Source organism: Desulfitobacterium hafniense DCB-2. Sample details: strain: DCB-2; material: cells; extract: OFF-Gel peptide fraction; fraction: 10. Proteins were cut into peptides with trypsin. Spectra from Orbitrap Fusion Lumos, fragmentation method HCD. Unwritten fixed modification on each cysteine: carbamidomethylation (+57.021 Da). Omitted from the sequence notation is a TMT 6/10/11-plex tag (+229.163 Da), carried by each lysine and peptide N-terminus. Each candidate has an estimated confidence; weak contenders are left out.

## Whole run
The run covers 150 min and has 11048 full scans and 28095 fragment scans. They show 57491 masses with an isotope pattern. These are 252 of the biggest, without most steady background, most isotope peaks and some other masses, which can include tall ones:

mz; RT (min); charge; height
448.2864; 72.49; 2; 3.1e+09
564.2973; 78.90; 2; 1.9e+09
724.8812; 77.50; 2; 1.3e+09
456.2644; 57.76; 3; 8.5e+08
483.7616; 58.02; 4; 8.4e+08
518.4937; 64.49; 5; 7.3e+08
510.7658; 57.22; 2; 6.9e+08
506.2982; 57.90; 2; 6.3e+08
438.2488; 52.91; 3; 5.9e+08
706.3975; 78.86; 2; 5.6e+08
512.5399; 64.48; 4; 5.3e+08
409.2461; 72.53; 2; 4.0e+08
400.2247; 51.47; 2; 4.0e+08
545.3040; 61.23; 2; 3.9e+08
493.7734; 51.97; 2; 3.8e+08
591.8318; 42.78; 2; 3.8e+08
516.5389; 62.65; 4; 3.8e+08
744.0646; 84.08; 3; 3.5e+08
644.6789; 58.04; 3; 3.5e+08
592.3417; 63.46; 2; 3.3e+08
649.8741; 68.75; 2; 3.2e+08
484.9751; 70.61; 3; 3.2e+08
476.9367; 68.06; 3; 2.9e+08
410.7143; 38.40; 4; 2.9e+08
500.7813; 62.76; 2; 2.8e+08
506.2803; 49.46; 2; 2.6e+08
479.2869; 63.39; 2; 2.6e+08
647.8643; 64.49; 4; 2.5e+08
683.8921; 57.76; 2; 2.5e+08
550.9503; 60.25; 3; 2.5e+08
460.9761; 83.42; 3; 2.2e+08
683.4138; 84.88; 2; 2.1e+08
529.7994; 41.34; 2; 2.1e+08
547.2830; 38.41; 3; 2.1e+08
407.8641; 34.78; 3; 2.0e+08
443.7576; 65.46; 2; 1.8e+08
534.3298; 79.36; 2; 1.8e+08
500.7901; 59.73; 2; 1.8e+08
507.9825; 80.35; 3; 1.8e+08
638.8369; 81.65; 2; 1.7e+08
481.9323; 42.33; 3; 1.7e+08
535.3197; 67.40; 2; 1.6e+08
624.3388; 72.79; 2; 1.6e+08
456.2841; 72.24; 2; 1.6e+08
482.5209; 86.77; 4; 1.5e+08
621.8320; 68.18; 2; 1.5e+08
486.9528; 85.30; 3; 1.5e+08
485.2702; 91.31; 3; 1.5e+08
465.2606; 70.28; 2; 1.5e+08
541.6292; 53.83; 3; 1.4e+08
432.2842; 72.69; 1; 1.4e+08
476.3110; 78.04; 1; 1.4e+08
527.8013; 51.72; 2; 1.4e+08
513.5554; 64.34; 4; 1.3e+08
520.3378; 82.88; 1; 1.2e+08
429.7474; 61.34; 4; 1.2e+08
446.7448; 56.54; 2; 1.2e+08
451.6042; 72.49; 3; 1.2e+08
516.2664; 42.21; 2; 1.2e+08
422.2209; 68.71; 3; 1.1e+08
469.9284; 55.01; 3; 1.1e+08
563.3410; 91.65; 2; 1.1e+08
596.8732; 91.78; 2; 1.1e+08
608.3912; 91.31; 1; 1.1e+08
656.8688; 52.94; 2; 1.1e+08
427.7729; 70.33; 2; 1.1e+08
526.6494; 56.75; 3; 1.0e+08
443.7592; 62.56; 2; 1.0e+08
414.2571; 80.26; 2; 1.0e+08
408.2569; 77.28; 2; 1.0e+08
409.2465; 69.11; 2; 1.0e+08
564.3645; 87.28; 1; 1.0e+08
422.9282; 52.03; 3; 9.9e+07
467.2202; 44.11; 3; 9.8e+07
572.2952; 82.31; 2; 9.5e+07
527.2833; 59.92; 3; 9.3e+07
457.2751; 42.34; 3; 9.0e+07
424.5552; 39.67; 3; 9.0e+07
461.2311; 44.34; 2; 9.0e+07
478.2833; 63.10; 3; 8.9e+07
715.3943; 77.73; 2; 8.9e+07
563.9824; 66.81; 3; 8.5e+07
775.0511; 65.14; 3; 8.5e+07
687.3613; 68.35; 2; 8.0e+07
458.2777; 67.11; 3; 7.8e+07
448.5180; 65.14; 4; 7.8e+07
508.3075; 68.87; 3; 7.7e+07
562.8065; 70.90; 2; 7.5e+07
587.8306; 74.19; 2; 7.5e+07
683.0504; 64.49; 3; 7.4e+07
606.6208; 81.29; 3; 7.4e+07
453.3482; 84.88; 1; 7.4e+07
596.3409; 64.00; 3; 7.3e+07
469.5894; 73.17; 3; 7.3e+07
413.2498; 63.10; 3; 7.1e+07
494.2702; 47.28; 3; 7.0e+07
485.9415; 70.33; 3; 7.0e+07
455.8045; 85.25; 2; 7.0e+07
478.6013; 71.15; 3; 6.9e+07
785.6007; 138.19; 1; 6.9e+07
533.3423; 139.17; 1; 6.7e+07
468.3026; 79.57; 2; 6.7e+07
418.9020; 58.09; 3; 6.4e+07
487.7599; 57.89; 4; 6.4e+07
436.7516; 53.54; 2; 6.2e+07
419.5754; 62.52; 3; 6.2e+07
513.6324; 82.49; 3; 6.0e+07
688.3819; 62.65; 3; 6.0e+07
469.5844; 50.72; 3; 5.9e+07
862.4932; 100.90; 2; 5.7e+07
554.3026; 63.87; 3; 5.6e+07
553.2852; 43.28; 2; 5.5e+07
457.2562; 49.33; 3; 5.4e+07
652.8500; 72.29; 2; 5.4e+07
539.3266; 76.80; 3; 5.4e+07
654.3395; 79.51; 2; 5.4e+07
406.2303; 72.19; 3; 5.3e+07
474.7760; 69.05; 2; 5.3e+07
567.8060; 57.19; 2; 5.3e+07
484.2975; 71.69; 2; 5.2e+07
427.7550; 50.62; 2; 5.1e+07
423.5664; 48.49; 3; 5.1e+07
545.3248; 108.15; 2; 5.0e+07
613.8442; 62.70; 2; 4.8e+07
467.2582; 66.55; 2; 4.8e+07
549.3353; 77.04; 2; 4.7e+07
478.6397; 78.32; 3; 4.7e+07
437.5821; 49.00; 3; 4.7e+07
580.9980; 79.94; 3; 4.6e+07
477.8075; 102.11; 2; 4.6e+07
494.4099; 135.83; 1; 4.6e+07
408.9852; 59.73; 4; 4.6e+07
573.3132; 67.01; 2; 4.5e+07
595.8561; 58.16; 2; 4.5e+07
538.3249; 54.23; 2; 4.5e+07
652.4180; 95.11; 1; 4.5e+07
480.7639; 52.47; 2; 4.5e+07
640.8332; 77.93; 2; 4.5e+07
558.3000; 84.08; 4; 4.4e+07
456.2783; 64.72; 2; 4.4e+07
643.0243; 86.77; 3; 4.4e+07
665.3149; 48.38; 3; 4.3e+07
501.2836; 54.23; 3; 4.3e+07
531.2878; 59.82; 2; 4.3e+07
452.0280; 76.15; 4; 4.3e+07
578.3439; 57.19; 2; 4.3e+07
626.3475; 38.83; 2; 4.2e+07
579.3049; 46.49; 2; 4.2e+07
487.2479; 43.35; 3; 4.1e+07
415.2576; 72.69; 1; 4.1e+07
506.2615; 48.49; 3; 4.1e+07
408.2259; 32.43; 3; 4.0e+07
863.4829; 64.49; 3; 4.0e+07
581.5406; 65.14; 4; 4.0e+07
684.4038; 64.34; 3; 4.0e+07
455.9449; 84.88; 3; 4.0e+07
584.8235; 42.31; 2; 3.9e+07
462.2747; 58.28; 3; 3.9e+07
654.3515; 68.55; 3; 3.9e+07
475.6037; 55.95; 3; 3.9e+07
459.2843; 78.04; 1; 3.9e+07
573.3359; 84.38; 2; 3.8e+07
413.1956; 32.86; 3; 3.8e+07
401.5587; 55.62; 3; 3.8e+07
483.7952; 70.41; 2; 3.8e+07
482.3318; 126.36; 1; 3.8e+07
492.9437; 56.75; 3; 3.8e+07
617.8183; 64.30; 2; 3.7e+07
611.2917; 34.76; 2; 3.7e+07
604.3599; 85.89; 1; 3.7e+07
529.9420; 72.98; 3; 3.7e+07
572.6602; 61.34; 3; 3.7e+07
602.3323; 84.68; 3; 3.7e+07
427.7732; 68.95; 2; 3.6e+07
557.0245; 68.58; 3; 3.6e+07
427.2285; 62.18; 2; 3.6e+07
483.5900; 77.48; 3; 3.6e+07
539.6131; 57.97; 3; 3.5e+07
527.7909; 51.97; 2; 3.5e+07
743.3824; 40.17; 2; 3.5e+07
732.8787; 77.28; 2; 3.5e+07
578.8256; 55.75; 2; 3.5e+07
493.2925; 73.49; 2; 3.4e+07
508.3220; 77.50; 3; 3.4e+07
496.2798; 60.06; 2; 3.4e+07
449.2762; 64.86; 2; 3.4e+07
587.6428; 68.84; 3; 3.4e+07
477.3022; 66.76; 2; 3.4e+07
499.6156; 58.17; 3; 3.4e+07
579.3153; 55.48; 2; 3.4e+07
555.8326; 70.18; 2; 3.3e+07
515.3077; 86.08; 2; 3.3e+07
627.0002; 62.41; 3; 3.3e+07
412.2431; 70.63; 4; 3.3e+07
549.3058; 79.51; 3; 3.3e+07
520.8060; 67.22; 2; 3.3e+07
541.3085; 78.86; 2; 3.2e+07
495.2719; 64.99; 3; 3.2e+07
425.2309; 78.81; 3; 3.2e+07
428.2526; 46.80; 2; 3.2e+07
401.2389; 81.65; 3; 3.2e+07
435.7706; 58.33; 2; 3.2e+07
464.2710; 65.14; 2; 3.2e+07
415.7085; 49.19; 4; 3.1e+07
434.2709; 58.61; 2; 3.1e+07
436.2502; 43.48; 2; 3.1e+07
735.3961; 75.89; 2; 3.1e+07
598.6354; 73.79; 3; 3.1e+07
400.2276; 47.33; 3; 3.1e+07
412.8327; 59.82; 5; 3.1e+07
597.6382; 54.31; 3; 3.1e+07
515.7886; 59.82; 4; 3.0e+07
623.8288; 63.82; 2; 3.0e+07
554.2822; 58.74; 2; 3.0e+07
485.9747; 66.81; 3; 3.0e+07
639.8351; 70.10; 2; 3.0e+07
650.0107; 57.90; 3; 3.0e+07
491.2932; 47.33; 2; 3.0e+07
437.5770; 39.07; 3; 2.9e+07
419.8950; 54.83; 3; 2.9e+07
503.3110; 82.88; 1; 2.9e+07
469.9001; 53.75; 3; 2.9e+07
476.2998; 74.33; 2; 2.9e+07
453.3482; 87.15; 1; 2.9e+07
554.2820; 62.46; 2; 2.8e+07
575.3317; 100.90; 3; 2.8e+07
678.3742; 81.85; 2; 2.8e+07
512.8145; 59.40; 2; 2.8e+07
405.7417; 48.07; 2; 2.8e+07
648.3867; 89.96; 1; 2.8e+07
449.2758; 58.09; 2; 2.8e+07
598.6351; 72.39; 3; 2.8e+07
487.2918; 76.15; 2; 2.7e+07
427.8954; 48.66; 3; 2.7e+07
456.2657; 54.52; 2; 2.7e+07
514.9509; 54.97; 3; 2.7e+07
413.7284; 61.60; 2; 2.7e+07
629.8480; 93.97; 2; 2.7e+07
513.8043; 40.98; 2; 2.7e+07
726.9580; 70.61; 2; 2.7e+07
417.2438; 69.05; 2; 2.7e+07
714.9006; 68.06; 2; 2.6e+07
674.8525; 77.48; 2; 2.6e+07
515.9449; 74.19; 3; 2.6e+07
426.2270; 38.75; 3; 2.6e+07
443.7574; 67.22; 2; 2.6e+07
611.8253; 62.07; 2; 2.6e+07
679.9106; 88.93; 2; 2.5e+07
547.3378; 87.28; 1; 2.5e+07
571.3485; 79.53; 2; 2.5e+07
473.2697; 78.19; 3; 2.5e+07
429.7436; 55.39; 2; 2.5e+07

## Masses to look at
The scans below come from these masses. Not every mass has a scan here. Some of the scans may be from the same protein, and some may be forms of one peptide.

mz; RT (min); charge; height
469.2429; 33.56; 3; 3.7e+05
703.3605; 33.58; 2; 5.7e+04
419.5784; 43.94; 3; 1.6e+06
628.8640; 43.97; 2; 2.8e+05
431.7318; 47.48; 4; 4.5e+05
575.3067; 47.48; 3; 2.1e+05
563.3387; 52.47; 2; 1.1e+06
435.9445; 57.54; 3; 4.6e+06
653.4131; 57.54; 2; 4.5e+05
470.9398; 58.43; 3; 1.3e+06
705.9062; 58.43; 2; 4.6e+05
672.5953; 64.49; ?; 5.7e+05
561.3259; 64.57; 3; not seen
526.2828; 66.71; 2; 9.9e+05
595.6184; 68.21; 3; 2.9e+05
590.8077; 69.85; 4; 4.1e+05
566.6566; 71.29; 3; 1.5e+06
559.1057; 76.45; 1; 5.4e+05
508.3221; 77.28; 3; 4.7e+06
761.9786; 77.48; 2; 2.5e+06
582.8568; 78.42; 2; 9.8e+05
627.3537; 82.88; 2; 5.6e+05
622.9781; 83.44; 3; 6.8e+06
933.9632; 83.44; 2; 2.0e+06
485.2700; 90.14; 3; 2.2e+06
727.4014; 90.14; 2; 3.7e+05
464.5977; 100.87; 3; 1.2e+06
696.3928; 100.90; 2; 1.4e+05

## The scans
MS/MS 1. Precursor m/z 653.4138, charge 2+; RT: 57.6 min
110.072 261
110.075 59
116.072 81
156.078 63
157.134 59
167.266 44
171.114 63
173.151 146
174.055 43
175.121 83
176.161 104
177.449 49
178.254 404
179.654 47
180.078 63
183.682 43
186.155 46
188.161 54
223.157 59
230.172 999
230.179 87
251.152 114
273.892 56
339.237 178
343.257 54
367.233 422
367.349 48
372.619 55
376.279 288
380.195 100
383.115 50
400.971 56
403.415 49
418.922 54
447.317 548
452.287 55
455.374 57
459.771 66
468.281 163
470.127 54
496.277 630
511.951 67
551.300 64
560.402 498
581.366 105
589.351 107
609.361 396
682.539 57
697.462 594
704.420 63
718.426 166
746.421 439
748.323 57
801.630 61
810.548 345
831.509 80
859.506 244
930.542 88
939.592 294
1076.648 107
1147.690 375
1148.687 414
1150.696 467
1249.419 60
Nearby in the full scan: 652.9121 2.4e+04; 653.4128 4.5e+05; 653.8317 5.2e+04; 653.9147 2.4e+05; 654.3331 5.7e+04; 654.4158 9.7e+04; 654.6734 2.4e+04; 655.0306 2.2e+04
Best hit: HELHLAK
Chance of being right: 0.99
Close rivals: none
From: 4-hydroxy-2-oxovalerate aldolase (Dhaf_1245, B8G187)
Matched peaks:
m/z 376.279: y1
m/z 447.317: y2
m/z 560.402: y3
m/z 697.462: y4
m/z 810.548: y5
m/z 939.592: y6
m/z 367.233: b1
m/z 496.277: b2
m/z 609.361: b3
m/z 746.421: b4
m/z 859.506: b5
m/z 930.542: b6
m/z 339.237: a1
m/z 468.281: a2
m/z 581.366: a3
m/z 718.426: a4
m/z 831.509: a5
m/z 223.157: int(LH-CO)
m/z 251.152: int(LH)
m/z 380.195: int(ELH)
m/z 110.072: H immonium
m/z 230.172: cleaved tag

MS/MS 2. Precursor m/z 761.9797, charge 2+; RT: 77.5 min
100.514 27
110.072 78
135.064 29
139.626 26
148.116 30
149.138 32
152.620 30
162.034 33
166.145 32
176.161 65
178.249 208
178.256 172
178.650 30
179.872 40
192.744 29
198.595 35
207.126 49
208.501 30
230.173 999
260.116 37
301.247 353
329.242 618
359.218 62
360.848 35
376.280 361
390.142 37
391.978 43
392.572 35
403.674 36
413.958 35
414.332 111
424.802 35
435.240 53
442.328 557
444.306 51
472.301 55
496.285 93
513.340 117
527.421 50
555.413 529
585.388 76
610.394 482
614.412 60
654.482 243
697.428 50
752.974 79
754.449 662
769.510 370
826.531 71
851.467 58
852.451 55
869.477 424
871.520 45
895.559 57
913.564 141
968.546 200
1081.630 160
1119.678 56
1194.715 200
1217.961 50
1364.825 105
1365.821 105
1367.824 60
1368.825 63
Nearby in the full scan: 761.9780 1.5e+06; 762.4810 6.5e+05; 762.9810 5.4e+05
Best hit: VILVN(+0.98)GSPHK
Chance of being right: 0.99
Close rivals: none
From: NADPH-dependent FMN reductase (Dhaf_2588, B8FVA6)
Matched peaks:
m/z 376.280: y1
m/z 513.340: y2
m/z 610.394: y3
m/z 697.428: y4
m/z 754.449: y5
m/z 869.477: y6
m/z 435.240: y6²⁺
m/z 968.546: y7
m/z 1081.630: y8
m/z 1194.715: y9
m/z 329.242: b1
m/z 442.328: b2
m/z 555.413: b3
m/z 654.482: b4
m/z 769.510: b5
m/z 826.531: b6
m/z 913.564: b7
m/z 851.467: y6-H2O
m/z 852.451: y6-NH3
m/z 895.559: b7-H2O
m/z 301.247: a1
m/z 414.332: a2
m/z 527.421: a3
m/z 752.974: prec-H2O²⁺
m/z 110.072: H immonium
m/z 230.173: cleaved tag

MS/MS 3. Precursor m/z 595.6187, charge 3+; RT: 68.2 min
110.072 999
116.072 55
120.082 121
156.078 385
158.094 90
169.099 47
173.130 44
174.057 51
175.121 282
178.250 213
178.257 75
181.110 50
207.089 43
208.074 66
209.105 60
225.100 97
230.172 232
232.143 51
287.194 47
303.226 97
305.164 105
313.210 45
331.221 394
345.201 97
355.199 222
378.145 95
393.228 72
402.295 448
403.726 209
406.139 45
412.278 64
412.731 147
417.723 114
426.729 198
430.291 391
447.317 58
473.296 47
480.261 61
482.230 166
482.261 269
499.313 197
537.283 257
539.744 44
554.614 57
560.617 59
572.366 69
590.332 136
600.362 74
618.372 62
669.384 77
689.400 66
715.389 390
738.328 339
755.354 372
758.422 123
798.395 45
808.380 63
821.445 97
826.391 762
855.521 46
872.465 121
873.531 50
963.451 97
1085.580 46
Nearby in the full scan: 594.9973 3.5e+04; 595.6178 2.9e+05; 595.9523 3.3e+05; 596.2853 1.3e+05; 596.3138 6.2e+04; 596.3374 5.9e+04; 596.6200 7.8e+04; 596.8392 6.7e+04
Best hit: unassigned

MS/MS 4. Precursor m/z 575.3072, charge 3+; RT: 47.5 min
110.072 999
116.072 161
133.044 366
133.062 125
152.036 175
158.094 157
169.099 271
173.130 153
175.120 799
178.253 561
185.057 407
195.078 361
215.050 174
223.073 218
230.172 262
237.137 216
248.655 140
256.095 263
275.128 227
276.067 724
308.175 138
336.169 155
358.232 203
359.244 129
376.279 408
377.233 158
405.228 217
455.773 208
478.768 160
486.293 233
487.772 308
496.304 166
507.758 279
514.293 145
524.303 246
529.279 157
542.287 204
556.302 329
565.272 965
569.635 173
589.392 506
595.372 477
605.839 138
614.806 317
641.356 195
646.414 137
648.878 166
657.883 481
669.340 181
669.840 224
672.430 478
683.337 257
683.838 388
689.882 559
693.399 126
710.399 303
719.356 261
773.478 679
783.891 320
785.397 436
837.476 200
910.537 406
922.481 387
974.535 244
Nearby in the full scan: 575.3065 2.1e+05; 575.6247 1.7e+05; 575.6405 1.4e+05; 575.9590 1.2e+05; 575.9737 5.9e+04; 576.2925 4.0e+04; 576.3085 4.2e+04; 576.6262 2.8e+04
Best hit: QQCRPDDVHALR
Chance of being right: 0.99
Close rivals: none
From: Prolyl aminopeptidase (Dhaf_2363, B8FTF8)
Matched peaks:
m/z 175.120: y1
m/z 359.244: y3
m/z 496.304: y4
m/z 248.655: y4²⁺
m/z 595.372: y5
m/z 710.399: y6
m/z 922.481: y8
m/z 683.838: y11²⁺
m/z 358.232: b1
m/z 486.293: b2
m/z 507.758: b6²⁺
m/z 565.272: b7²⁺
m/z 614.806: b8²⁺
m/z 683.337: b9²⁺
m/z 158.094: y1-NH3
m/z 785.397: b4-NH3
m/z 569.635: prec-NH3³⁺
m/z 308.175: int(VHA)
m/z 110.072: H immonium
m/z 133.044: C(cam) immonium
m/z 230.172: cleaved tag

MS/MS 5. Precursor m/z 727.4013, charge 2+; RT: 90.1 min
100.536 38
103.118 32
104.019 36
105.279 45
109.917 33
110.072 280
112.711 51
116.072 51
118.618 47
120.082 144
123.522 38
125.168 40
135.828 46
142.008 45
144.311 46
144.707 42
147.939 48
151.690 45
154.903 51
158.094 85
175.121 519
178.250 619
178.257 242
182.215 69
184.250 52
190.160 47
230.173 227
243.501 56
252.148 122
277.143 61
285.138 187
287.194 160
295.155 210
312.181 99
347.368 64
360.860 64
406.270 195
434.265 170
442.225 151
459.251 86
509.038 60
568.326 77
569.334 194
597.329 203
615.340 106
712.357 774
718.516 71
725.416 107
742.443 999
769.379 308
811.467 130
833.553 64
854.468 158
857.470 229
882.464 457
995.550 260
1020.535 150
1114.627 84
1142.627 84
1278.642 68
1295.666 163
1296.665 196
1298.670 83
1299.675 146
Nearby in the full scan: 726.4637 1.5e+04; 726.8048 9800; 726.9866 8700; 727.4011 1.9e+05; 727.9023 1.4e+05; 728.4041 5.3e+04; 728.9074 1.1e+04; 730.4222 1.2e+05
Best hit: GFYDGIIFHR
Chance of being right: 0.99
Close rivals: none
From: Peptidyl-prolyl cis-trans isomerase (Dhaf_2997, B8FYU7)
Matched peaks:
m/z 175.121: y1
m/z 312.181: y2
m/z 459.251: y3
m/z 742.443: y6
m/z 857.470: y7
m/z 1020.535: y8
m/z 287.194: b1
m/z 434.265: b2
m/z 597.329: b3
m/z 712.357: b4
m/z 769.379: b5
m/z 882.464: b6
m/z 995.550: b7
m/z 1142.627: b8
m/z 158.094: y1-NH3
m/z 295.155: y2-NH3
m/z 442.225: y3-NH3
m/z 725.416: y6-NH3
m/z 406.270: a2
m/z 569.334: a3
m/z 854.468: a6
m/z 1114.627: a8
m/z 285.138: int(FH)
m/z 110.072: H immonium
m/z 120.082: F immonium
m/z 230.173: cleaved tag

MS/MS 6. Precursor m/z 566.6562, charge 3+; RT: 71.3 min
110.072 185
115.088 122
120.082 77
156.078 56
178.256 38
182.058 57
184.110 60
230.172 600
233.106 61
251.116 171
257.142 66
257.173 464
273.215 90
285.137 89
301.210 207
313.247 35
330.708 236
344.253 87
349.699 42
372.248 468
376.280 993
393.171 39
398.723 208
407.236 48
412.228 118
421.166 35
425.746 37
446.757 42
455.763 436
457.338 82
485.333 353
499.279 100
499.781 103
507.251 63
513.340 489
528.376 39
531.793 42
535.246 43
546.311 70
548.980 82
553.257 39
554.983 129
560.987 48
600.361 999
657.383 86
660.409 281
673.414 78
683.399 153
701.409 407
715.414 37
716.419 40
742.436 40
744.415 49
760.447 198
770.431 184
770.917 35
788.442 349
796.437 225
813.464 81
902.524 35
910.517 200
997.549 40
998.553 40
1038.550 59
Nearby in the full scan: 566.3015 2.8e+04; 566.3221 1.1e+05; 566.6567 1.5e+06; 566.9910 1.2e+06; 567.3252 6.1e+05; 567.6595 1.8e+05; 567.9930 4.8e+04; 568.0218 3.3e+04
Best hit: AAIDTSPH(+15.99)FHK
Chance of being right: 0.90
Close rivals: none
From: Superfamily I DNA/RNA helicase (Dhaf_0634, B8FV53)
Matched peaks:
m/z 376.280: y1
m/z 513.340: y2
m/z 257.173: y2²⁺
m/z 660.409: y3
m/z 330.708: y3²⁺
m/z 813.464: y4
m/z 407.236: y4²⁺
m/z 910.517: y5
m/z 455.763: y5²⁺
m/z 997.549: y6
m/z 499.279: y6²⁺
m/z 301.210: b1
m/z 372.248: b2
m/z 485.333: b3
m/z 600.361: b4
m/z 701.409: b5
m/z 788.442: b6
m/z 1038.550: b8
m/z 796.437: y4-NH3
m/z 398.723: y4-NH3²⁺
m/z 683.399: b5-H2O
m/z 770.431: b6-H2O
m/z 273.215: a1
m/z 344.253: a2
m/z 457.338: a3
m/z 673.414: a5
m/z 760.447: a6
m/z 251.116: int(PH(+15.99))
m/z 257.142: int(FH-CO)
m/z 285.137: int(FH)
m/z 535.246: int(PH(+15.99)FH)
m/z 110.072: H immonium
m/z 120.082: F immonium
m/z 230.172: cleaved tag
m/z 499.781: y6²⁺ M+1
m/z 998.553: y6 M+1

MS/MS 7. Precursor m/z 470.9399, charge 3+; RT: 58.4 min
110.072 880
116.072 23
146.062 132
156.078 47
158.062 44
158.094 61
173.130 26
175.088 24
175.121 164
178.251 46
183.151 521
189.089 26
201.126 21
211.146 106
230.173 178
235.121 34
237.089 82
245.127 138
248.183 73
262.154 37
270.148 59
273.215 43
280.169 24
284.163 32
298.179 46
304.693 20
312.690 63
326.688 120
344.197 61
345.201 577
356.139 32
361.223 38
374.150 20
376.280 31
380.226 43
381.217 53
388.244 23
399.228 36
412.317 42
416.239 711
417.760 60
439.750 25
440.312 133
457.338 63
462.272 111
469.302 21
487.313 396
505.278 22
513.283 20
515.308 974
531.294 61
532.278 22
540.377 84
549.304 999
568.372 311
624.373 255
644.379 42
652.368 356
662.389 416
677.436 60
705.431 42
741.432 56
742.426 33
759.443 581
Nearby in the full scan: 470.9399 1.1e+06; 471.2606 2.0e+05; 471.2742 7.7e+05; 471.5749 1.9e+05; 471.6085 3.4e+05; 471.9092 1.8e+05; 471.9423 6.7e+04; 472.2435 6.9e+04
Best hit: N(+0.98)AVHPISTVSR
Chance of being right: 0.99
Close rivals: none
From: Superfamily I DNA/RNA helicase (Dhaf_0634, B8FV53)
Matched peaks:
m/z 175.121: y1
m/z 262.154: y2
m/z 361.223: y3
m/z 462.272: y4
m/z 549.304: y5
m/z 662.389: y6
m/z 759.443: y7
m/z 380.226: y7²⁺
m/z 345.201: b1
m/z 416.239: b2
m/z 515.308: b3
m/z 652.368: b4
m/z 326.688: b4²⁺
m/z 158.094: y1-NH3
m/z 245.127: y2-NH3
m/z 344.197: y3-NH3
m/z 531.294: y5-H2O
m/z 532.278: y5-NH3
m/z 644.379: y6-H2O
m/z 741.432: y7-H2O
m/z 439.750: y8-H2O²⁺
m/z 388.244: a2
m/z 487.313: a3
m/z 624.373: a4
m/z 173.130: int(IS-CO)
m/z 183.151: int(PI-CO)
m/z 189.089: int(ST)
m/z 201.126: int(IS)
m/z 211.146: int(PI)
m/z 235.121: int(HP)
m/z 280.169: int(PIS-H2O)
m/z 298.179: int(PIS)
m/z 399.228: int(PIST)
m/z 110.072: H immonium
m/z 230.173: cleaved tag

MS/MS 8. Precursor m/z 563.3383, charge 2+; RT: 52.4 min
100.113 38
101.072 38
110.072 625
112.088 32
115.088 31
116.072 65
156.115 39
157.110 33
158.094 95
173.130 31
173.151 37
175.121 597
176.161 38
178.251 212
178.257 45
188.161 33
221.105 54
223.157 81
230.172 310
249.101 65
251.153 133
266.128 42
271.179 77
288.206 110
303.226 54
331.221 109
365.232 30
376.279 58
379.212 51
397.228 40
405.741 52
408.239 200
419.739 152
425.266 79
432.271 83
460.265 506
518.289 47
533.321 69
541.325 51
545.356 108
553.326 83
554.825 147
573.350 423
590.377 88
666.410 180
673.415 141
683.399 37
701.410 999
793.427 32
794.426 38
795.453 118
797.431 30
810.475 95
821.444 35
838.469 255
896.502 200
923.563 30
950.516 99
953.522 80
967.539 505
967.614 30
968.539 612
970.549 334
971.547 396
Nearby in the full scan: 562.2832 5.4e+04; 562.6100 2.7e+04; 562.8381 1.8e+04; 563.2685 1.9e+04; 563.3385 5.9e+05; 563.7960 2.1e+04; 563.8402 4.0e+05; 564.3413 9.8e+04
Best hit: TEIQHLR
Chance of being right: 0.95
Close rivals: none
From: Pseudouridine synthase (Dhaf_3411, B8FPJ7)
Matched peaks:
m/z 175.121: y1
m/z 288.206: y2
m/z 425.266: y3
m/z 553.326: y4
m/z 666.410: y5
m/z 795.453: y6
m/z 331.221: b1
m/z 460.265: b2
m/z 573.350: b3
m/z 701.410: b4
m/z 838.469: b5
m/z 419.739: b5²⁺
m/z 157.110: y1-H2O
m/z 158.094: y1-NH3
m/z 271.179: y2-NH3
m/z 408.239: y3-NH3
m/z 683.399: b4-H2O
m/z 821.444: b5-NH3
m/z 303.226: a1
m/z 432.271: a2
m/z 545.356: a3
m/z 673.415: a4
m/z 810.475: a5
m/z 554.825: prec-NH3²⁺
m/z 223.157: int(HL-CO)
m/z 251.153: int(HL)
m/z 266.128: int(QH)
m/z 379.212: int(IQH)
m/z 101.072: Q immonium
m/z 110.072: H immonium
m/z 112.088: R-NH3 immonium
m/z 230.172: cleaved tag

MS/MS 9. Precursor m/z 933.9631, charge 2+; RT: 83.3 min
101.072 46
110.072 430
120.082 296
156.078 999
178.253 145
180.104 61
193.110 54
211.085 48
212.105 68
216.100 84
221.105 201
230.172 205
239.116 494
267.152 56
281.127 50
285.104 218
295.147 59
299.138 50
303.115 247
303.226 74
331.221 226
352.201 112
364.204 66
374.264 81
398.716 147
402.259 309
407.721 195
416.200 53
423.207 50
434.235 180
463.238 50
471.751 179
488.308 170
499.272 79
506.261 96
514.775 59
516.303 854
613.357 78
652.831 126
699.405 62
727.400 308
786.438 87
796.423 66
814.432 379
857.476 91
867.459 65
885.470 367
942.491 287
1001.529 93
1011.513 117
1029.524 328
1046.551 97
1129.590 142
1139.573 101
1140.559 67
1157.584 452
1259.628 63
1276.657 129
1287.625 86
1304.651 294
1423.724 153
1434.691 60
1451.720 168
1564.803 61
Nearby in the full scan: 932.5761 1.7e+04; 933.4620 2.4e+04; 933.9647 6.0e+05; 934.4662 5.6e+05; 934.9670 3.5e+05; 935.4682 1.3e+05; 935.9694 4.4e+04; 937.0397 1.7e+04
Best hit: TANPNSAGSQFFLM(+15.99)H
Chance of being right: 0.99
Close rivals: none
From: Peptidyl-prolyl cis-trans isomerase (Dhaf_2997, B8FYU7)
Matched peaks:
m/z 156.078: y1
m/z 303.115: y2
m/z 416.200: y3
m/z 331.221: b1
m/z 402.259: b2
m/z 516.303: b3
m/z 613.357: b4
m/z 727.400: b5
m/z 814.432: b6
m/z 885.470: b7
m/z 942.491: b8
m/z 1029.524: b9
m/z 1157.584: b10
m/z 1304.651: b11
m/z 1451.720: b12
m/z 1564.803: b13
m/z 239.116: y2-CH4SO
m/z 285.104: y2-H2O
m/z 352.201: y3-CH4SO
m/z 499.272: b3-NH3
m/z 796.423: b6-H2O
m/z 867.459: b7-H2O
m/z 1011.513: b9-H2O
m/z 1139.573: b10-H2O
m/z 1140.559: b10-NH3
m/z 1287.625: b11-NH3
m/z 1434.691: b12-NH3
m/z 303.226: a1
m/z 374.264: a2
m/z 488.308: a3
m/z 699.405: a5
m/z 786.438: a6
m/z 857.476: a7
m/z 1001.529: a9
m/z 1129.590: a10
m/z 1276.657: a11
m/z 1423.724: a12
m/z 212.105: int(NP)
m/z 216.100: int(SQ)
m/z 267.152: int(FF-CO)
m/z 281.127: int(PNS-H2O)
m/z 295.147: int(FF)
m/z 299.138: int(PNS)
m/z 423.207: int(QFF)
m/z 101.072: Q immonium
m/z 110.072: H immonium
m/z 120.082: F immonium
m/z 230.172: cleaved tag

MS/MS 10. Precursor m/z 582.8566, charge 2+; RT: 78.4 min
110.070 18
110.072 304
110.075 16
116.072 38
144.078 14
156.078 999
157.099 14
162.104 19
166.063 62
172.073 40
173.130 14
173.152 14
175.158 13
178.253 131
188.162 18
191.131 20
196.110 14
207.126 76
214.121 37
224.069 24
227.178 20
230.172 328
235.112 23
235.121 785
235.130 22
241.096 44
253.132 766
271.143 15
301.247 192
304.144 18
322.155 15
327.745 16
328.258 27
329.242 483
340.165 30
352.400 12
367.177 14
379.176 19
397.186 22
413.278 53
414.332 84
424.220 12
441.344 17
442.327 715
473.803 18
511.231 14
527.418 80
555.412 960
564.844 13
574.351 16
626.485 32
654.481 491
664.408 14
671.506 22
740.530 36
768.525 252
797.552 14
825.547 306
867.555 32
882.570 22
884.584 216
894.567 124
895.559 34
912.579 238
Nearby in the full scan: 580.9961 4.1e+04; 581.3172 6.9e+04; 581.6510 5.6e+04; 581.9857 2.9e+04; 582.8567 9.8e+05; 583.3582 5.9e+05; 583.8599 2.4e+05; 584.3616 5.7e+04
Compared with scan 2, the neutral mass is about 358.25 Da lighter. The peaks in common include scan 2's b1, b2, b3 and b4. Moved by the same mass: scan 2's y6 to 511.231 (y5 here).
Best hit: VILVNGSPH
Chance of being right: 0.99
Close rivals: none
From: NADPH-dependent FMN reductase (Dhaf_2588, B8FVA6)
Matched peaks:
m/z 156.078: y1
m/z 253.132: y2
m/z 340.165: y3
m/z 397.186: y4
m/z 511.231: y5
m/z 329.242: b1
m/z 442.327: b2
m/z 555.412: b3
m/z 654.481: b4
m/z 768.525: b5
m/z 825.547: b6
m/z 912.579: b7
m/z 235.121: y2-H2O
m/z 322.155: y3-H2O
m/z 379.176: y4-H2O
m/z 894.567: b7-H2O
m/z 895.559: b7-NH3
m/z 301.247: a1
m/z 414.332: a2
m/z 527.418: a3
m/z 626.485: a4
m/z 740.530: a5
m/z 797.552: a6
m/z 884.584: a7
m/z 144.078: int(NG-CO)
m/z 172.073: int(NG)
m/z 214.121: int(VN)
m/z 227.178: int(IL)
m/z 271.143: int(VNG)
m/z 110.072: H immonium
m/z 230.172: cleaved tag

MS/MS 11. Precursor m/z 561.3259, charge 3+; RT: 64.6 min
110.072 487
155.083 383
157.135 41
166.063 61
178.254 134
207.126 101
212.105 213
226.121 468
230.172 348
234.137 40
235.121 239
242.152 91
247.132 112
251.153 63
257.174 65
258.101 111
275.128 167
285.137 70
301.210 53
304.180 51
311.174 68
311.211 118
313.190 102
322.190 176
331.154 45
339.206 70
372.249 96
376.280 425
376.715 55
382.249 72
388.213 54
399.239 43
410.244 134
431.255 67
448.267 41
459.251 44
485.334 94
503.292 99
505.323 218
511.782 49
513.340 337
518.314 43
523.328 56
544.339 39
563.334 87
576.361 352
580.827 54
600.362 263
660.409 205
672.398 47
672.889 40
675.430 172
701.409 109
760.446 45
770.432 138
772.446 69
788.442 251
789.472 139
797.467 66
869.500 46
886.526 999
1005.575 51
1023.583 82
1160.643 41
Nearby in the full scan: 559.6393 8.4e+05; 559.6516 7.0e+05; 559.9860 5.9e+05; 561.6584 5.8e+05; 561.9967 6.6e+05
Relative to scan 6, the neutral mass is about 15.99 Da lighter. Recurring here: scan 6's b3, b4, b5, b6, y1, y2, y2²⁺ and y3. Moved by the same mass, divided by the ion's charge: scan 6's y4 to 797.467, y4²⁺ to 399.239.
Best hit: AAIDTSPHFHK
Chance of being right: 0.99
Close rivals: none
From: Superfamily I DNA/RNA helicase (Dhaf_0634, B8FV53)
Matched peaks:
m/z 376.280: y1
m/z 513.340: y2
m/z 257.174: y2²⁺
m/z 660.409: y3
m/z 797.467: y4
m/z 399.239: y4²⁺
m/z 301.210: b1
m/z 372.249: b2
m/z 485.334: b3
m/z 600.362: b4
m/z 701.409: b5
m/z 788.442: b6
m/z 511.782: b8²⁺
m/z 770.432: b6-H2O
m/z 760.446: a6
m/z 110.072: H immonium
m/z 230.172: cleaved tag

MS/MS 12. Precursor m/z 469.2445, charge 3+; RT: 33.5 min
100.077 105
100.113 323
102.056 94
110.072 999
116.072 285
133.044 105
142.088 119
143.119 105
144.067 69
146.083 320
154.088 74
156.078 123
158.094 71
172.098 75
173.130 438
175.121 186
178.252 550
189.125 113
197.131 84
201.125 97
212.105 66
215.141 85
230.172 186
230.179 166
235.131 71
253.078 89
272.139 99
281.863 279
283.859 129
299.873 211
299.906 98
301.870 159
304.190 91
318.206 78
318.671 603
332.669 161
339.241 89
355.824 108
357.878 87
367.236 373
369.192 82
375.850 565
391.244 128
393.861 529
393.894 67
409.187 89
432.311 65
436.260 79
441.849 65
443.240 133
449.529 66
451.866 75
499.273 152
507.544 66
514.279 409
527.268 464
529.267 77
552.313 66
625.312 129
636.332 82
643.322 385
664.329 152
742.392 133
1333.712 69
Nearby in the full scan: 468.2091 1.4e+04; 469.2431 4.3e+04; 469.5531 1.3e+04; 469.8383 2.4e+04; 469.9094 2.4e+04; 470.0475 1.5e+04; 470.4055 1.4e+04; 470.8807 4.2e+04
Best hit: HCHVEAGPNR
Chance of being right: 0.90
Close rivals: none
From: Radical SAM domain protein (Dhaf_3861, B8FS89)
Matched peaks:
m/z 175.121: y1
m/z 443.240: y4
m/z 514.279: y5
m/z 643.322: y6
m/z 742.392: y7
m/z 367.236: b1
m/z 527.268: b2
m/z 664.329: b3
m/z 332.669: b3²⁺
m/z 158.094: y1-NH3
m/z 272.139: y2-NH3
m/z 369.192: y3-NH3
m/z 625.312: y6-H2O
m/z 339.241: a1
m/z 499.273: a2
m/z 636.332: a3
m/z 102.056: E immonium
m/z 110.072: H immonium
m/z 133.044: C(cam) immonium
m/z 230.172: cleaved tag

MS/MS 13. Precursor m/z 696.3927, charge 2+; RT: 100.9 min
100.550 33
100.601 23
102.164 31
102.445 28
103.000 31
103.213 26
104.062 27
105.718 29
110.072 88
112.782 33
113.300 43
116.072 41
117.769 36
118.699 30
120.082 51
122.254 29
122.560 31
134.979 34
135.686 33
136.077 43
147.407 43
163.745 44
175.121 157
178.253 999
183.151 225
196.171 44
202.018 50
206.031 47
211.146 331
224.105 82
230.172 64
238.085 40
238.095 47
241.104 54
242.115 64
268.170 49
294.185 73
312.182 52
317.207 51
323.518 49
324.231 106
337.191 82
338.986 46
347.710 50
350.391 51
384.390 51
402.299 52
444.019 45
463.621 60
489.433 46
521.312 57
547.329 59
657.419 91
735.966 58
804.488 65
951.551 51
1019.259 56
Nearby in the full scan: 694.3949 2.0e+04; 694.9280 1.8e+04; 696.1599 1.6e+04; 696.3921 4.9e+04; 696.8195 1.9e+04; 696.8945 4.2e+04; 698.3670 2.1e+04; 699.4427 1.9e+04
Best hit: SLLNFFEHR
Chance of being right: 0.98
Close rivals: none
From: Flavin-dependent thymidylate synthase (thyX, B8G1U4)
Matched peaks:
m/z 175.121: y1
m/z 312.182: y2
m/z 317.207: b1
m/z 657.419: b4
m/z 804.488: b5
m/z 951.551: b6
m/z 402.299: a2
m/z 110.072: H immonium
m/z 120.082: F immonium
m/z 230.172: cleaved tag

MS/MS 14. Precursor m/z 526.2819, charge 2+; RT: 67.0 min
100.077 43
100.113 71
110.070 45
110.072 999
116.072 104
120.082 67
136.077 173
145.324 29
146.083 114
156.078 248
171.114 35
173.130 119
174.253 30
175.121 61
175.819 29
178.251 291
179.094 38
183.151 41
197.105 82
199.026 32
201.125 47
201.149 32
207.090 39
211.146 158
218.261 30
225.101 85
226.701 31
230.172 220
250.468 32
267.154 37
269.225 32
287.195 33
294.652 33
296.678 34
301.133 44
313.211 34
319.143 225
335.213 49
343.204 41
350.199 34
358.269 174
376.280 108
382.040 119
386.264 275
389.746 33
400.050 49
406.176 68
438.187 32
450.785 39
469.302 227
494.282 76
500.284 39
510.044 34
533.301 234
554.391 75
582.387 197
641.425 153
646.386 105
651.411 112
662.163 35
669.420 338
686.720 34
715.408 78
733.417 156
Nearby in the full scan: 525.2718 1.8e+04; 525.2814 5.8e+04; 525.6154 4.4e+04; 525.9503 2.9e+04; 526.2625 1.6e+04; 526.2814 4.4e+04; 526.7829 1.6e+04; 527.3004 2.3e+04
Best hit: GVM(+15.99)LSHY
Chance of being right: 0.98
Close rivals: none
From: AMP-dependent synthetase and ligase (Dhaf_3455, B8FQ12)
Matched peaks:
m/z 319.143: y2
m/z 406.176: y3
m/z 287.195: b1
m/z 386.264: b2
m/z 533.301: b3
m/z 646.386: b4
m/z 733.417: b5
m/z 301.133: y2-H2O
m/z 469.302: b3-CH4SO
m/z 582.387: b4-CH4SO
m/z 669.420: b5-CH4SO
m/z 715.408: b5-H2O
m/z 358.269: a2
m/z 494.282: prec-CH4SO²⁺
m/z 110.072: H immonium
m/z 136.077: Y immonium
m/z 230.172: cleaved tag

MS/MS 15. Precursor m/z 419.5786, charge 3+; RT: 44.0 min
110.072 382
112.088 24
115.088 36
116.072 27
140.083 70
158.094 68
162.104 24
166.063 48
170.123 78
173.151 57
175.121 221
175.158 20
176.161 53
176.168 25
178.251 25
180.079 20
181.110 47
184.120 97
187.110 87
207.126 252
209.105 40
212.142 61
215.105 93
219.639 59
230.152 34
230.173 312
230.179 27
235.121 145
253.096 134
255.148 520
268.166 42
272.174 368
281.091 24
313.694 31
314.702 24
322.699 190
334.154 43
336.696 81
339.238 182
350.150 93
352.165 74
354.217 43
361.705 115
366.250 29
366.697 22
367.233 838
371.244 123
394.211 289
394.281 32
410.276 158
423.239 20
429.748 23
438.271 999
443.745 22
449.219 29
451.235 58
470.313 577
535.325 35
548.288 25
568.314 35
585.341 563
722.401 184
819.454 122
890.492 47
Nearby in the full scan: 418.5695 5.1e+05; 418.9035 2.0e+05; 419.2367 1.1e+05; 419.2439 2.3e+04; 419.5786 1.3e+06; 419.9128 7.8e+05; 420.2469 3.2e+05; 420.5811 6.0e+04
Best hit: HAPHDVVPR
Chance of being right: 0.99
Close rivals: none
From: ATPase (Dhaf_3692, B8FR21)
Matched peaks:
m/z 175.121: y1
m/z 272.174: y2
m/z 371.244: y3
m/z 470.313: y4
m/z 585.341: y5
m/z 722.401: y6
m/z 361.705: y6²⁺
m/z 819.454: y7
m/z 890.492: y8
m/z 367.233: b1
m/z 184.120: b1²⁺
m/z 438.271: b2
m/z 219.639: b2²⁺
m/z 535.325: b3
m/z 268.166: b3²⁺
m/z 336.696: b4²⁺
m/z 394.211: b5²⁺
m/z 443.745: b6²⁺
m/z 158.094: y1-NH3
m/z 255.148: y2-NH3
m/z 354.217: y3-NH3
m/z 568.314: y5-NH3
m/z 339.238: a1
m/z 410.276: a2
m/z 187.110: int(DV-CO)
m/z 207.126: int(PH-CO)
m/z 215.105: int(DV)
m/z 235.121: int(PH)
m/z 253.096: int(HD)
m/z 350.150: int(PHD)
m/z 352.165: int(HDV)
m/z 449.219: int(PHDV)
m/z 451.235: int(HDVV)
m/z 548.288: int(PHDVV)
m/z 110.072: H immonium
m/z 112.088: R-NH3 immonium
m/z 230.173: cleaved tag

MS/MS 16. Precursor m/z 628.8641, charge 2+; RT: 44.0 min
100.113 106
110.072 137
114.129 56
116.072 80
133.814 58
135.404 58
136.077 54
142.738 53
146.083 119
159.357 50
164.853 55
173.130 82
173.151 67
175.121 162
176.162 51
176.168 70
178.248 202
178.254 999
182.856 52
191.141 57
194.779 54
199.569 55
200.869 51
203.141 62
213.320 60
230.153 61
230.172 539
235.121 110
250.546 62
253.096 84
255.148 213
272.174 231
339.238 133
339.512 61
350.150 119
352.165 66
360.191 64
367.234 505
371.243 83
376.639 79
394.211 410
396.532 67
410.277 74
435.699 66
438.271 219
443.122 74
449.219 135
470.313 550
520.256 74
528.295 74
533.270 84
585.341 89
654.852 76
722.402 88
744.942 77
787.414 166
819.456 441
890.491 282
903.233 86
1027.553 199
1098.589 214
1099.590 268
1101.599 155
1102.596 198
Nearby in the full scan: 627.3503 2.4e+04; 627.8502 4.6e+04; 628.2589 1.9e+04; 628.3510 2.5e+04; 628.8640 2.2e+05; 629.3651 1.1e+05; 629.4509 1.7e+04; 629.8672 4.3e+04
Same neutral mass as scan 15, in a different charge state and at about the same time. Shared peaks include that scan's y1, y2, y3, y4, y5, y6, y7 and y8.
Best hit: HAPHDVVPR
Chance of being right: 0.99
Close rivals: none
From: ATPase (Dhaf_3692, B8FR21)
Matched peaks:
m/z 175.121: y1
m/z 272.174: y2
m/z 371.243: y3
m/z 470.313: y4
m/z 585.341: y5
m/z 722.402: y6
m/z 819.456: y7
m/z 890.491: y8
m/z 367.234: b1
m/z 438.271: b2
m/z 787.414: b5
m/z 394.211: b5²⁺
m/z 255.148: y2-NH3
m/z 339.238: a1
m/z 410.277: a2
m/z 235.121: int(PH)
m/z 253.096: int(HD)
m/z 350.150: int(PHD)
m/z 352.165: int(HDV)
m/z 449.219: int(PHDV)
m/z 110.072: H immonium
m/z 230.172: cleaved tag

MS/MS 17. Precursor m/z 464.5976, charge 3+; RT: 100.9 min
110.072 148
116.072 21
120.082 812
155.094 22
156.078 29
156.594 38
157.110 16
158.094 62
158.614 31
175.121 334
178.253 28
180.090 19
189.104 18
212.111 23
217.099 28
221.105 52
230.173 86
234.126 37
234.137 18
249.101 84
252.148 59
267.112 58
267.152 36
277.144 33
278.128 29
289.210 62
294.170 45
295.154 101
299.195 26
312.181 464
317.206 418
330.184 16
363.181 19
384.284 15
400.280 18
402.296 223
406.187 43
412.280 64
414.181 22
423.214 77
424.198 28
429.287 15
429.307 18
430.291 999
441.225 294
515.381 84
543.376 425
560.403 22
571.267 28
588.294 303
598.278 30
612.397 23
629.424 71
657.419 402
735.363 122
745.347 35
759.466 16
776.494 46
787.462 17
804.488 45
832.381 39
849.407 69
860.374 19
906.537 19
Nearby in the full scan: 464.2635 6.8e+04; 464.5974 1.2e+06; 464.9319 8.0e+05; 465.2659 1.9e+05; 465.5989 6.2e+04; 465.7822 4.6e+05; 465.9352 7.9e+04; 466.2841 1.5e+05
Same neutral mass as scan 13, in a different charge state and at about the same time. The peaks in common include scan 13's b1, b4, b5, y1 and y2.
Best hit: SLLNFFEHR
Chance of being right: 0.99
Close rivals: none
From: Flavin-dependent thymidylate synthase (thyX, B8G1U4)
Matched peaks:
m/z 175.121: y1
m/z 312.181: y2
m/z 156.594: y2²⁺
m/z 441.225: y3
m/z 588.294: y4
m/z 735.363: y5
m/z 849.407: y6
m/z 317.206: b1
m/z 430.291: b2
m/z 543.376: b3
m/z 657.419: b4
m/z 804.488: b5
m/z 157.110: y1-H2O
m/z 158.094: y1-NH3
m/z 294.170: y2-H2O
m/z 295.154: y2-NH3
m/z 423.214: y3-H2O
m/z 424.198: y3-NH3
m/z 212.111: y3-H2O²⁺
m/z 571.267: y4-NH3
m/z 832.381: y6-NH3
m/z 412.280: b2-H2O
m/z 787.462: b5-NH3
m/z 289.210: a1
m/z 402.296: a2
m/z 515.381: a3
m/z 629.424: a4
m/z 776.494: a5
m/z 249.101: int(EH-H2O)
m/z 267.112: int(EH)
m/z 414.181: int(FEH)
m/z 110.072: H immonium
m/z 120.082: F immonium
m/z 230.173: cleaved tag

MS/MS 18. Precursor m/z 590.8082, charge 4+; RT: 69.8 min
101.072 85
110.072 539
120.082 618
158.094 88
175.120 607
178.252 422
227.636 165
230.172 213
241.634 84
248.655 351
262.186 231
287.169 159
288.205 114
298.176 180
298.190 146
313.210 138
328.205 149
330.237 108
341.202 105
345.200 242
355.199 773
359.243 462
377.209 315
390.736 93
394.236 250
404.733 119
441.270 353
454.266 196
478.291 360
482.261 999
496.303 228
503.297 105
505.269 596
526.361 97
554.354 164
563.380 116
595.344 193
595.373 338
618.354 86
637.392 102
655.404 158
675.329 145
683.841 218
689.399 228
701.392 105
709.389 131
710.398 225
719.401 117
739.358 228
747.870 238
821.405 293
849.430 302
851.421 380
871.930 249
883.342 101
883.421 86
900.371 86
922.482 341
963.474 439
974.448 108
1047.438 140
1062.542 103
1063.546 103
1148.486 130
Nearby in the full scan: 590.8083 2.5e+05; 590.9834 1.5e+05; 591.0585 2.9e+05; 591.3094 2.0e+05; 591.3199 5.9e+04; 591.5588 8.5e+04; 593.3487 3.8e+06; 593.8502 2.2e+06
Relative to scan 4, the neutral mass is about 636.30 Da heavier. The peaks in common include scan 4's y1, y3, y4, y4²⁺, y5, y6, y8 and y11²⁺. Moved by the same mass, divided by the ion's charge: that scan's b7²⁺ to 883.421 (b12²⁺ here).
Best hit: M(+15.99)QLTFQQCRPDDVHALR
Chance of being right: 0.99
Close rivals: none
From: Prolyl aminopeptidase (Dhaf_2363, B8FTF8)
Matched peaks:
m/z 175.120: y1
m/z 288.205: y2
m/z 359.243: y3
m/z 496.303: y4
m/z 248.655: y4²⁺
m/z 595.373: y5
m/z 298.190: y5²⁺
m/z 710.398: y6
m/z 922.482: y8
m/z 683.841: y11²⁺
m/z 747.870: y12²⁺
m/z 821.405: y13²⁺
m/z 871.930: y14²⁺
m/z 377.209: b1
m/z 505.269: b2
m/z 618.354: b3
m/z 719.401: b4
m/z 883.421: b12²⁺
m/z 158.094: y1-NH3
m/z 478.291: y4-H2O
m/z 675.329: y11-NH3²⁺
m/z 739.358: y12-NH3²⁺
m/z 441.270: b2-CH4SO
m/z 554.354: b3-CH4SO
m/z 655.404: b4-CH4SO
m/z 701.392: b4-H2O
m/z 101.072: Q immonium
m/z 110.072: H immonium
m/z 120.082: F immonium
m/z 230.172: cleaved tag

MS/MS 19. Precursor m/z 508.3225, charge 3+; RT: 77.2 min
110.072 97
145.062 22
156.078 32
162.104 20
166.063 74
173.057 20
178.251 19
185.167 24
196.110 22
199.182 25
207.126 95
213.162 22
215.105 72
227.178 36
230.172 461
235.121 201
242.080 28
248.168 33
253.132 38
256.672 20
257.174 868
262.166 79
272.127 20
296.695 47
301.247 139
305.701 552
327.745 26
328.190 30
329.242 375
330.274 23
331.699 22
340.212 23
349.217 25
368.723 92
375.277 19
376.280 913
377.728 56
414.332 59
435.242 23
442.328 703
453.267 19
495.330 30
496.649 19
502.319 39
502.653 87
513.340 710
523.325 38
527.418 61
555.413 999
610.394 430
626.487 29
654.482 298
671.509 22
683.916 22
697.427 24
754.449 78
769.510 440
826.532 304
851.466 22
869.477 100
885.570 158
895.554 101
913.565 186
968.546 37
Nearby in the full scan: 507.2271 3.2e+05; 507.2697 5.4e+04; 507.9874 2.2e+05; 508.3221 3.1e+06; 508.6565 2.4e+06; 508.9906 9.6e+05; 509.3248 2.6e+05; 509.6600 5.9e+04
The same neutral mass as scan 2, at another charge and at about the same time. Shared peaks include scan 2's y1, y2, y3, y4, y5, y6, y6²⁺ and y7.
Best hit: VILVN(+0.98)GSPHK
Chance of being right: 0.99
Close rivals: none
From: NADPH-dependent FMN reductase (Dhaf_2588, B8FVA6)
Matched peaks:
m/z 376.280: y1
m/z 513.340: y2
m/z 257.174: y2²⁺
m/z 610.394: y3
m/z 305.701: y3²⁺
m/z 697.427: y4
m/z 349.217: y4²⁺
m/z 754.449: y5
m/z 377.728: y5²⁺
m/z 869.477: y6
m/z 435.242: y6²⁺
m/z 968.546: y7
m/z 329.242: b1
m/z 442.328: b2
m/z 555.413: b3
m/z 654.482: b4
m/z 769.510: b5
m/z 826.532: b6
m/z 913.565: b7
m/z 495.330: y2-H2O
m/z 340.212: y4-H2O²⁺
m/z 368.723: y5-H2O²⁺
m/z 851.466: y6-H2O
m/z 895.554: b7-H2O
m/z 301.247: a1
m/z 414.332: a2
m/z 527.418: a3
m/z 626.487: a4
m/z 885.570: a7
m/z 502.319: prec-H2O³⁺
m/z 145.062: int(GS)
m/z 173.057: int(N(+0.98)G)
m/z 185.167: int(LV-CO)
m/z 199.182: int(IL-CO)
m/z 207.126: int(PH-CO)
m/z 213.162: int(LV)
m/z 215.105: int(VN(+0.98))
m/z 227.178: int(IL)
m/z 235.121: int(PH)
m/z 272.127: int(VN(+0.98)G)
m/z 328.190: int(LVN(+0.98))
m/z 110.072: H immonium
m/z 230.172: cleaved tag

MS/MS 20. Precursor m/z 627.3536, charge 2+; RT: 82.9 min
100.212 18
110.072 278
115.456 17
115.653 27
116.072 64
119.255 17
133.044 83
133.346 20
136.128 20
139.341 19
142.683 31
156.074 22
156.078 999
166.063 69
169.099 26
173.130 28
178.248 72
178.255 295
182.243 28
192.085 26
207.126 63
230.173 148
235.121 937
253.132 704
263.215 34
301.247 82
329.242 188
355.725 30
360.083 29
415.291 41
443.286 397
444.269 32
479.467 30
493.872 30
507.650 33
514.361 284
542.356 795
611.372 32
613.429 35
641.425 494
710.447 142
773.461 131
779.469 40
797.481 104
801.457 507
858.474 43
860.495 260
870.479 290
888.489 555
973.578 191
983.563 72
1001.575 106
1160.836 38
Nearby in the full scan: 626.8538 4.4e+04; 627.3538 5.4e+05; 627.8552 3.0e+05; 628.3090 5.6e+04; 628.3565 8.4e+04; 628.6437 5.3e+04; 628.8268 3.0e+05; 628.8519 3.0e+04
Best hit: VNVVCSLPH
Chance of being right: 0.99
Close rivals: none
From: Radical SAM domain protein (Dhaf_3861, B8FS89)
Matched peaks:
m/z 156.078: y1
m/z 253.132: y2
m/z 329.242: b1
m/z 443.286: b2
m/z 542.356: b3
m/z 641.425: b4
m/z 801.457: b5
m/z 888.489: b6
m/z 1001.575: b7
m/z 235.121: y2-H2O
m/z 870.479: b6-H2O
m/z 983.563: b7-H2O
m/z 301.247: a1
m/z 415.291: a2
m/z 514.361: a3
m/z 613.429: a4
m/z 773.461: a5
m/z 860.495: a6
m/z 973.578: a7
m/z 110.072: H immonium
m/z 133.044: C(cam) immonium
m/z 230.173: cleaved tag

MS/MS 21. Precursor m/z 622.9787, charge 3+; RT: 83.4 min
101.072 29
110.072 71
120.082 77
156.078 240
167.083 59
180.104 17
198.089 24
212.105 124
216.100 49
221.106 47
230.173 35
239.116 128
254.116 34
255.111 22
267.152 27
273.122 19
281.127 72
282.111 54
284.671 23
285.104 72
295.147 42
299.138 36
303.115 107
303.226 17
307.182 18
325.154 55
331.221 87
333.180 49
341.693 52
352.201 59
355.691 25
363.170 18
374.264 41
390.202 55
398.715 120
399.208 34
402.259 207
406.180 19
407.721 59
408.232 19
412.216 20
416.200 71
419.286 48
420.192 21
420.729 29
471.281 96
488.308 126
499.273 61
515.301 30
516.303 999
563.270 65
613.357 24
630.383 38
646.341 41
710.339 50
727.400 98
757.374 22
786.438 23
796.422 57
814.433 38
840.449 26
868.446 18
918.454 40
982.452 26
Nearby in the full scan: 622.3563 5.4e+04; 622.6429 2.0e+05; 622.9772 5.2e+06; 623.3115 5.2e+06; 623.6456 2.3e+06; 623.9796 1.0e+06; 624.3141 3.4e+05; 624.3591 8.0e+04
The same neutral mass as scan 9, in a different charge state and at about the same time. Shared peaks include scan 9's b2, b3, b4, b5, b6, y1, y2 and y3.
Best hit: TANPNSAGSQFFLM(+15.99)H
Chance of being right: 0.99
Close rivals: none
From: Peptidyl-prolyl cis-trans isomerase (Dhaf_2997, B8FYU7)
Matched peaks:
m/z 156.078: y1
m/z 303.115: y2
m/z 416.200: y3
m/z 563.270: y4
m/z 710.339: y5
m/z 982.452: y8
m/z 331.221: b1
m/z 402.259: b2
m/z 516.303: b3
m/z 613.357: b4
m/z 727.400: b5
m/z 814.433: b6
m/z 239.116: y2-CH4SO
m/z 285.104: y2-H2O
m/z 352.201: y3-CH4SO
m/z 646.341: y5-CH4SO
m/z 918.454: y8-CH4SO
m/z 499.273: b3-NH3
m/z 796.422: b6-H2O
m/z 868.446: b7-NH3
m/z 303.226: a1
m/z 374.264: a2
m/z 488.308: a3
m/z 786.438: a6
m/z 198.089: int(SQ-H2O)
m/z 212.105: int(NP)
m/z 216.100: int(SQ)
m/z 255.111: int(NSA-H2O)
m/z 267.152: int(FF-CO)
m/z 273.122: int(NSA)
m/z 281.127: int(PNS-H2O)
m/z 295.147: int(FF)
m/z 299.138: int(PNS)
m/z 363.170: int(SQF)
m/z 408.232: int(FFL)
m/z 420.192: int(GSQF)
m/z 101.072: Q immonium
m/z 110.072: H immonium
m/z 120.082: F immonium
m/z 230.173: cleaved tag

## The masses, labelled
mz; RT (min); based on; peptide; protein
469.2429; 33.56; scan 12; HCHVEAGPNR; Radical SAM domain protein (B8FS89)
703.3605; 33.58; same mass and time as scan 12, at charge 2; HCHVEAGPNR; Radical SAM domain protein (B8FS89)
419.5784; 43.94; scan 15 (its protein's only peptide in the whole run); HAPHDVVPR; ATPase (B8FR21) (rests on one peptide)
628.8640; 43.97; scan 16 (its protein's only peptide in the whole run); HAPHDVVPR; ATPase (B8FR21) (rests on one peptide)
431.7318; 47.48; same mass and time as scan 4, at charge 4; QQCRPDDVHALR; Prolyl aminopeptidase (B8FTF8)
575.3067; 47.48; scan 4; QQCRPDDVHALR; Prolyl aminopeptidase (B8FTF8)
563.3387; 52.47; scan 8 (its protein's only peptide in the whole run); TEIQHLR; Pseudouridine synthase (B8FPJ7) (rests on one peptide)
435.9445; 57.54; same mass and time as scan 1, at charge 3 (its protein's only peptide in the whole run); HELHLAK; Dhaf_1245 (rests on one peptide)
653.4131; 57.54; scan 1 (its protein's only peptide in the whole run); HELHLAK; Dhaf_1245 (rests on one peptide)
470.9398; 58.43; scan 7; N(+0.98)AVHPISTVSR; Superfamily I DNA/RNA helicase (B8FV53)
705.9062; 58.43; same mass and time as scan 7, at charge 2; N(+0.98)AVHPISTVSR; Superfamily I DNA/RNA helicase (B8FV53)
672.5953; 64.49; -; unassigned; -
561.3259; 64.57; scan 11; AAIDTSPHFHK; Superfamily I DNA/RNA helicase (B8FV53)
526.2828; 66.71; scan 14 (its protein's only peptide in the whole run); GVM(+15.99)LSHY; AMP-dependent synthetase and ligase (B8FQ12) (rests on one peptide)
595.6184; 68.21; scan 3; unassigned; -
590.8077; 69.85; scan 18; M(+15.99)QLTFQQCRPDDVHALR; Prolyl aminopeptidase (B8FTF8)
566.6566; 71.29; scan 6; AAIDTSPH(+15.99)FHK; Superfamily I DNA/RNA helicase (B8FV53)
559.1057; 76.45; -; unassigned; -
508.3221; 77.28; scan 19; VILVN(+0.98)GSPHK; NADPH-dependent FMN reductase (B8FVA6)
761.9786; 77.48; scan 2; VILVN(+0.98)GSPHK; NADPH-dependent FMN reductase (B8FVA6)
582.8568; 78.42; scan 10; VILVNGSPH; NADPH-dependent FMN reductase (B8FVA6)
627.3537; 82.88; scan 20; VNVVCSLPH; Radical SAM domain protein (B8FS89)
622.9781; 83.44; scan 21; TANPNSAGSQFFLM(+15.99)H; Peptidyl-prolyl cis-trans isomerase (B8FYU7)
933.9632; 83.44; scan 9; TANPNSAGSQFFLM(+15.99)H; Peptidyl-prolyl cis-trans isomerase (B8FYU7)
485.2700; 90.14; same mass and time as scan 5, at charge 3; GFYDGIIFHR; Peptidyl-prolyl cis-trans isomerase (B8FYU7)
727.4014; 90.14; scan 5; GFYDGIIFHR; Peptidyl-prolyl cis-trans isomerase (B8FYU7)
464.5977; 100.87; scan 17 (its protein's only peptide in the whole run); SLLNFFEHR; thyX (rests on one peptide)
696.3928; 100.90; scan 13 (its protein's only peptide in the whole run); SLLNFFEHR; thyX (rests on one peptide)

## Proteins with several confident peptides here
- Scans 2, 10 and 19: 2 peptides of NADPH-dependent FMN reductase (Dhaf_2588, B8FVA6). These scans cover residues 3-12 of its 210 residues.
- Scans 4 and 18: 2 peptides of Prolyl aminopeptidase (Dhaf_2363, B8FTF8). These scans cover residues 1-17 of its 171 residues.
- Scans 5, 9 and 21: 2 peptides of Peptidyl-prolyl cis-trans isomerase (Dhaf_2997, B8FYU7). These scans cover residues 46-55 and 104-118 of its 169 residues.
- Scans 6, 7 and 11: 2 peptides of Superfamily I DNA/RNA helicase (Dhaf_0634, B8FV53). These scans cover residues 576-586 and 888-898 of its 1584 residues.
- Scans 12 and 20: 2 peptides of Radical SAM domain protein (Dhaf_3861, B8FS89). These scans cover residues 48-57 and 134-142 of its 327 residues.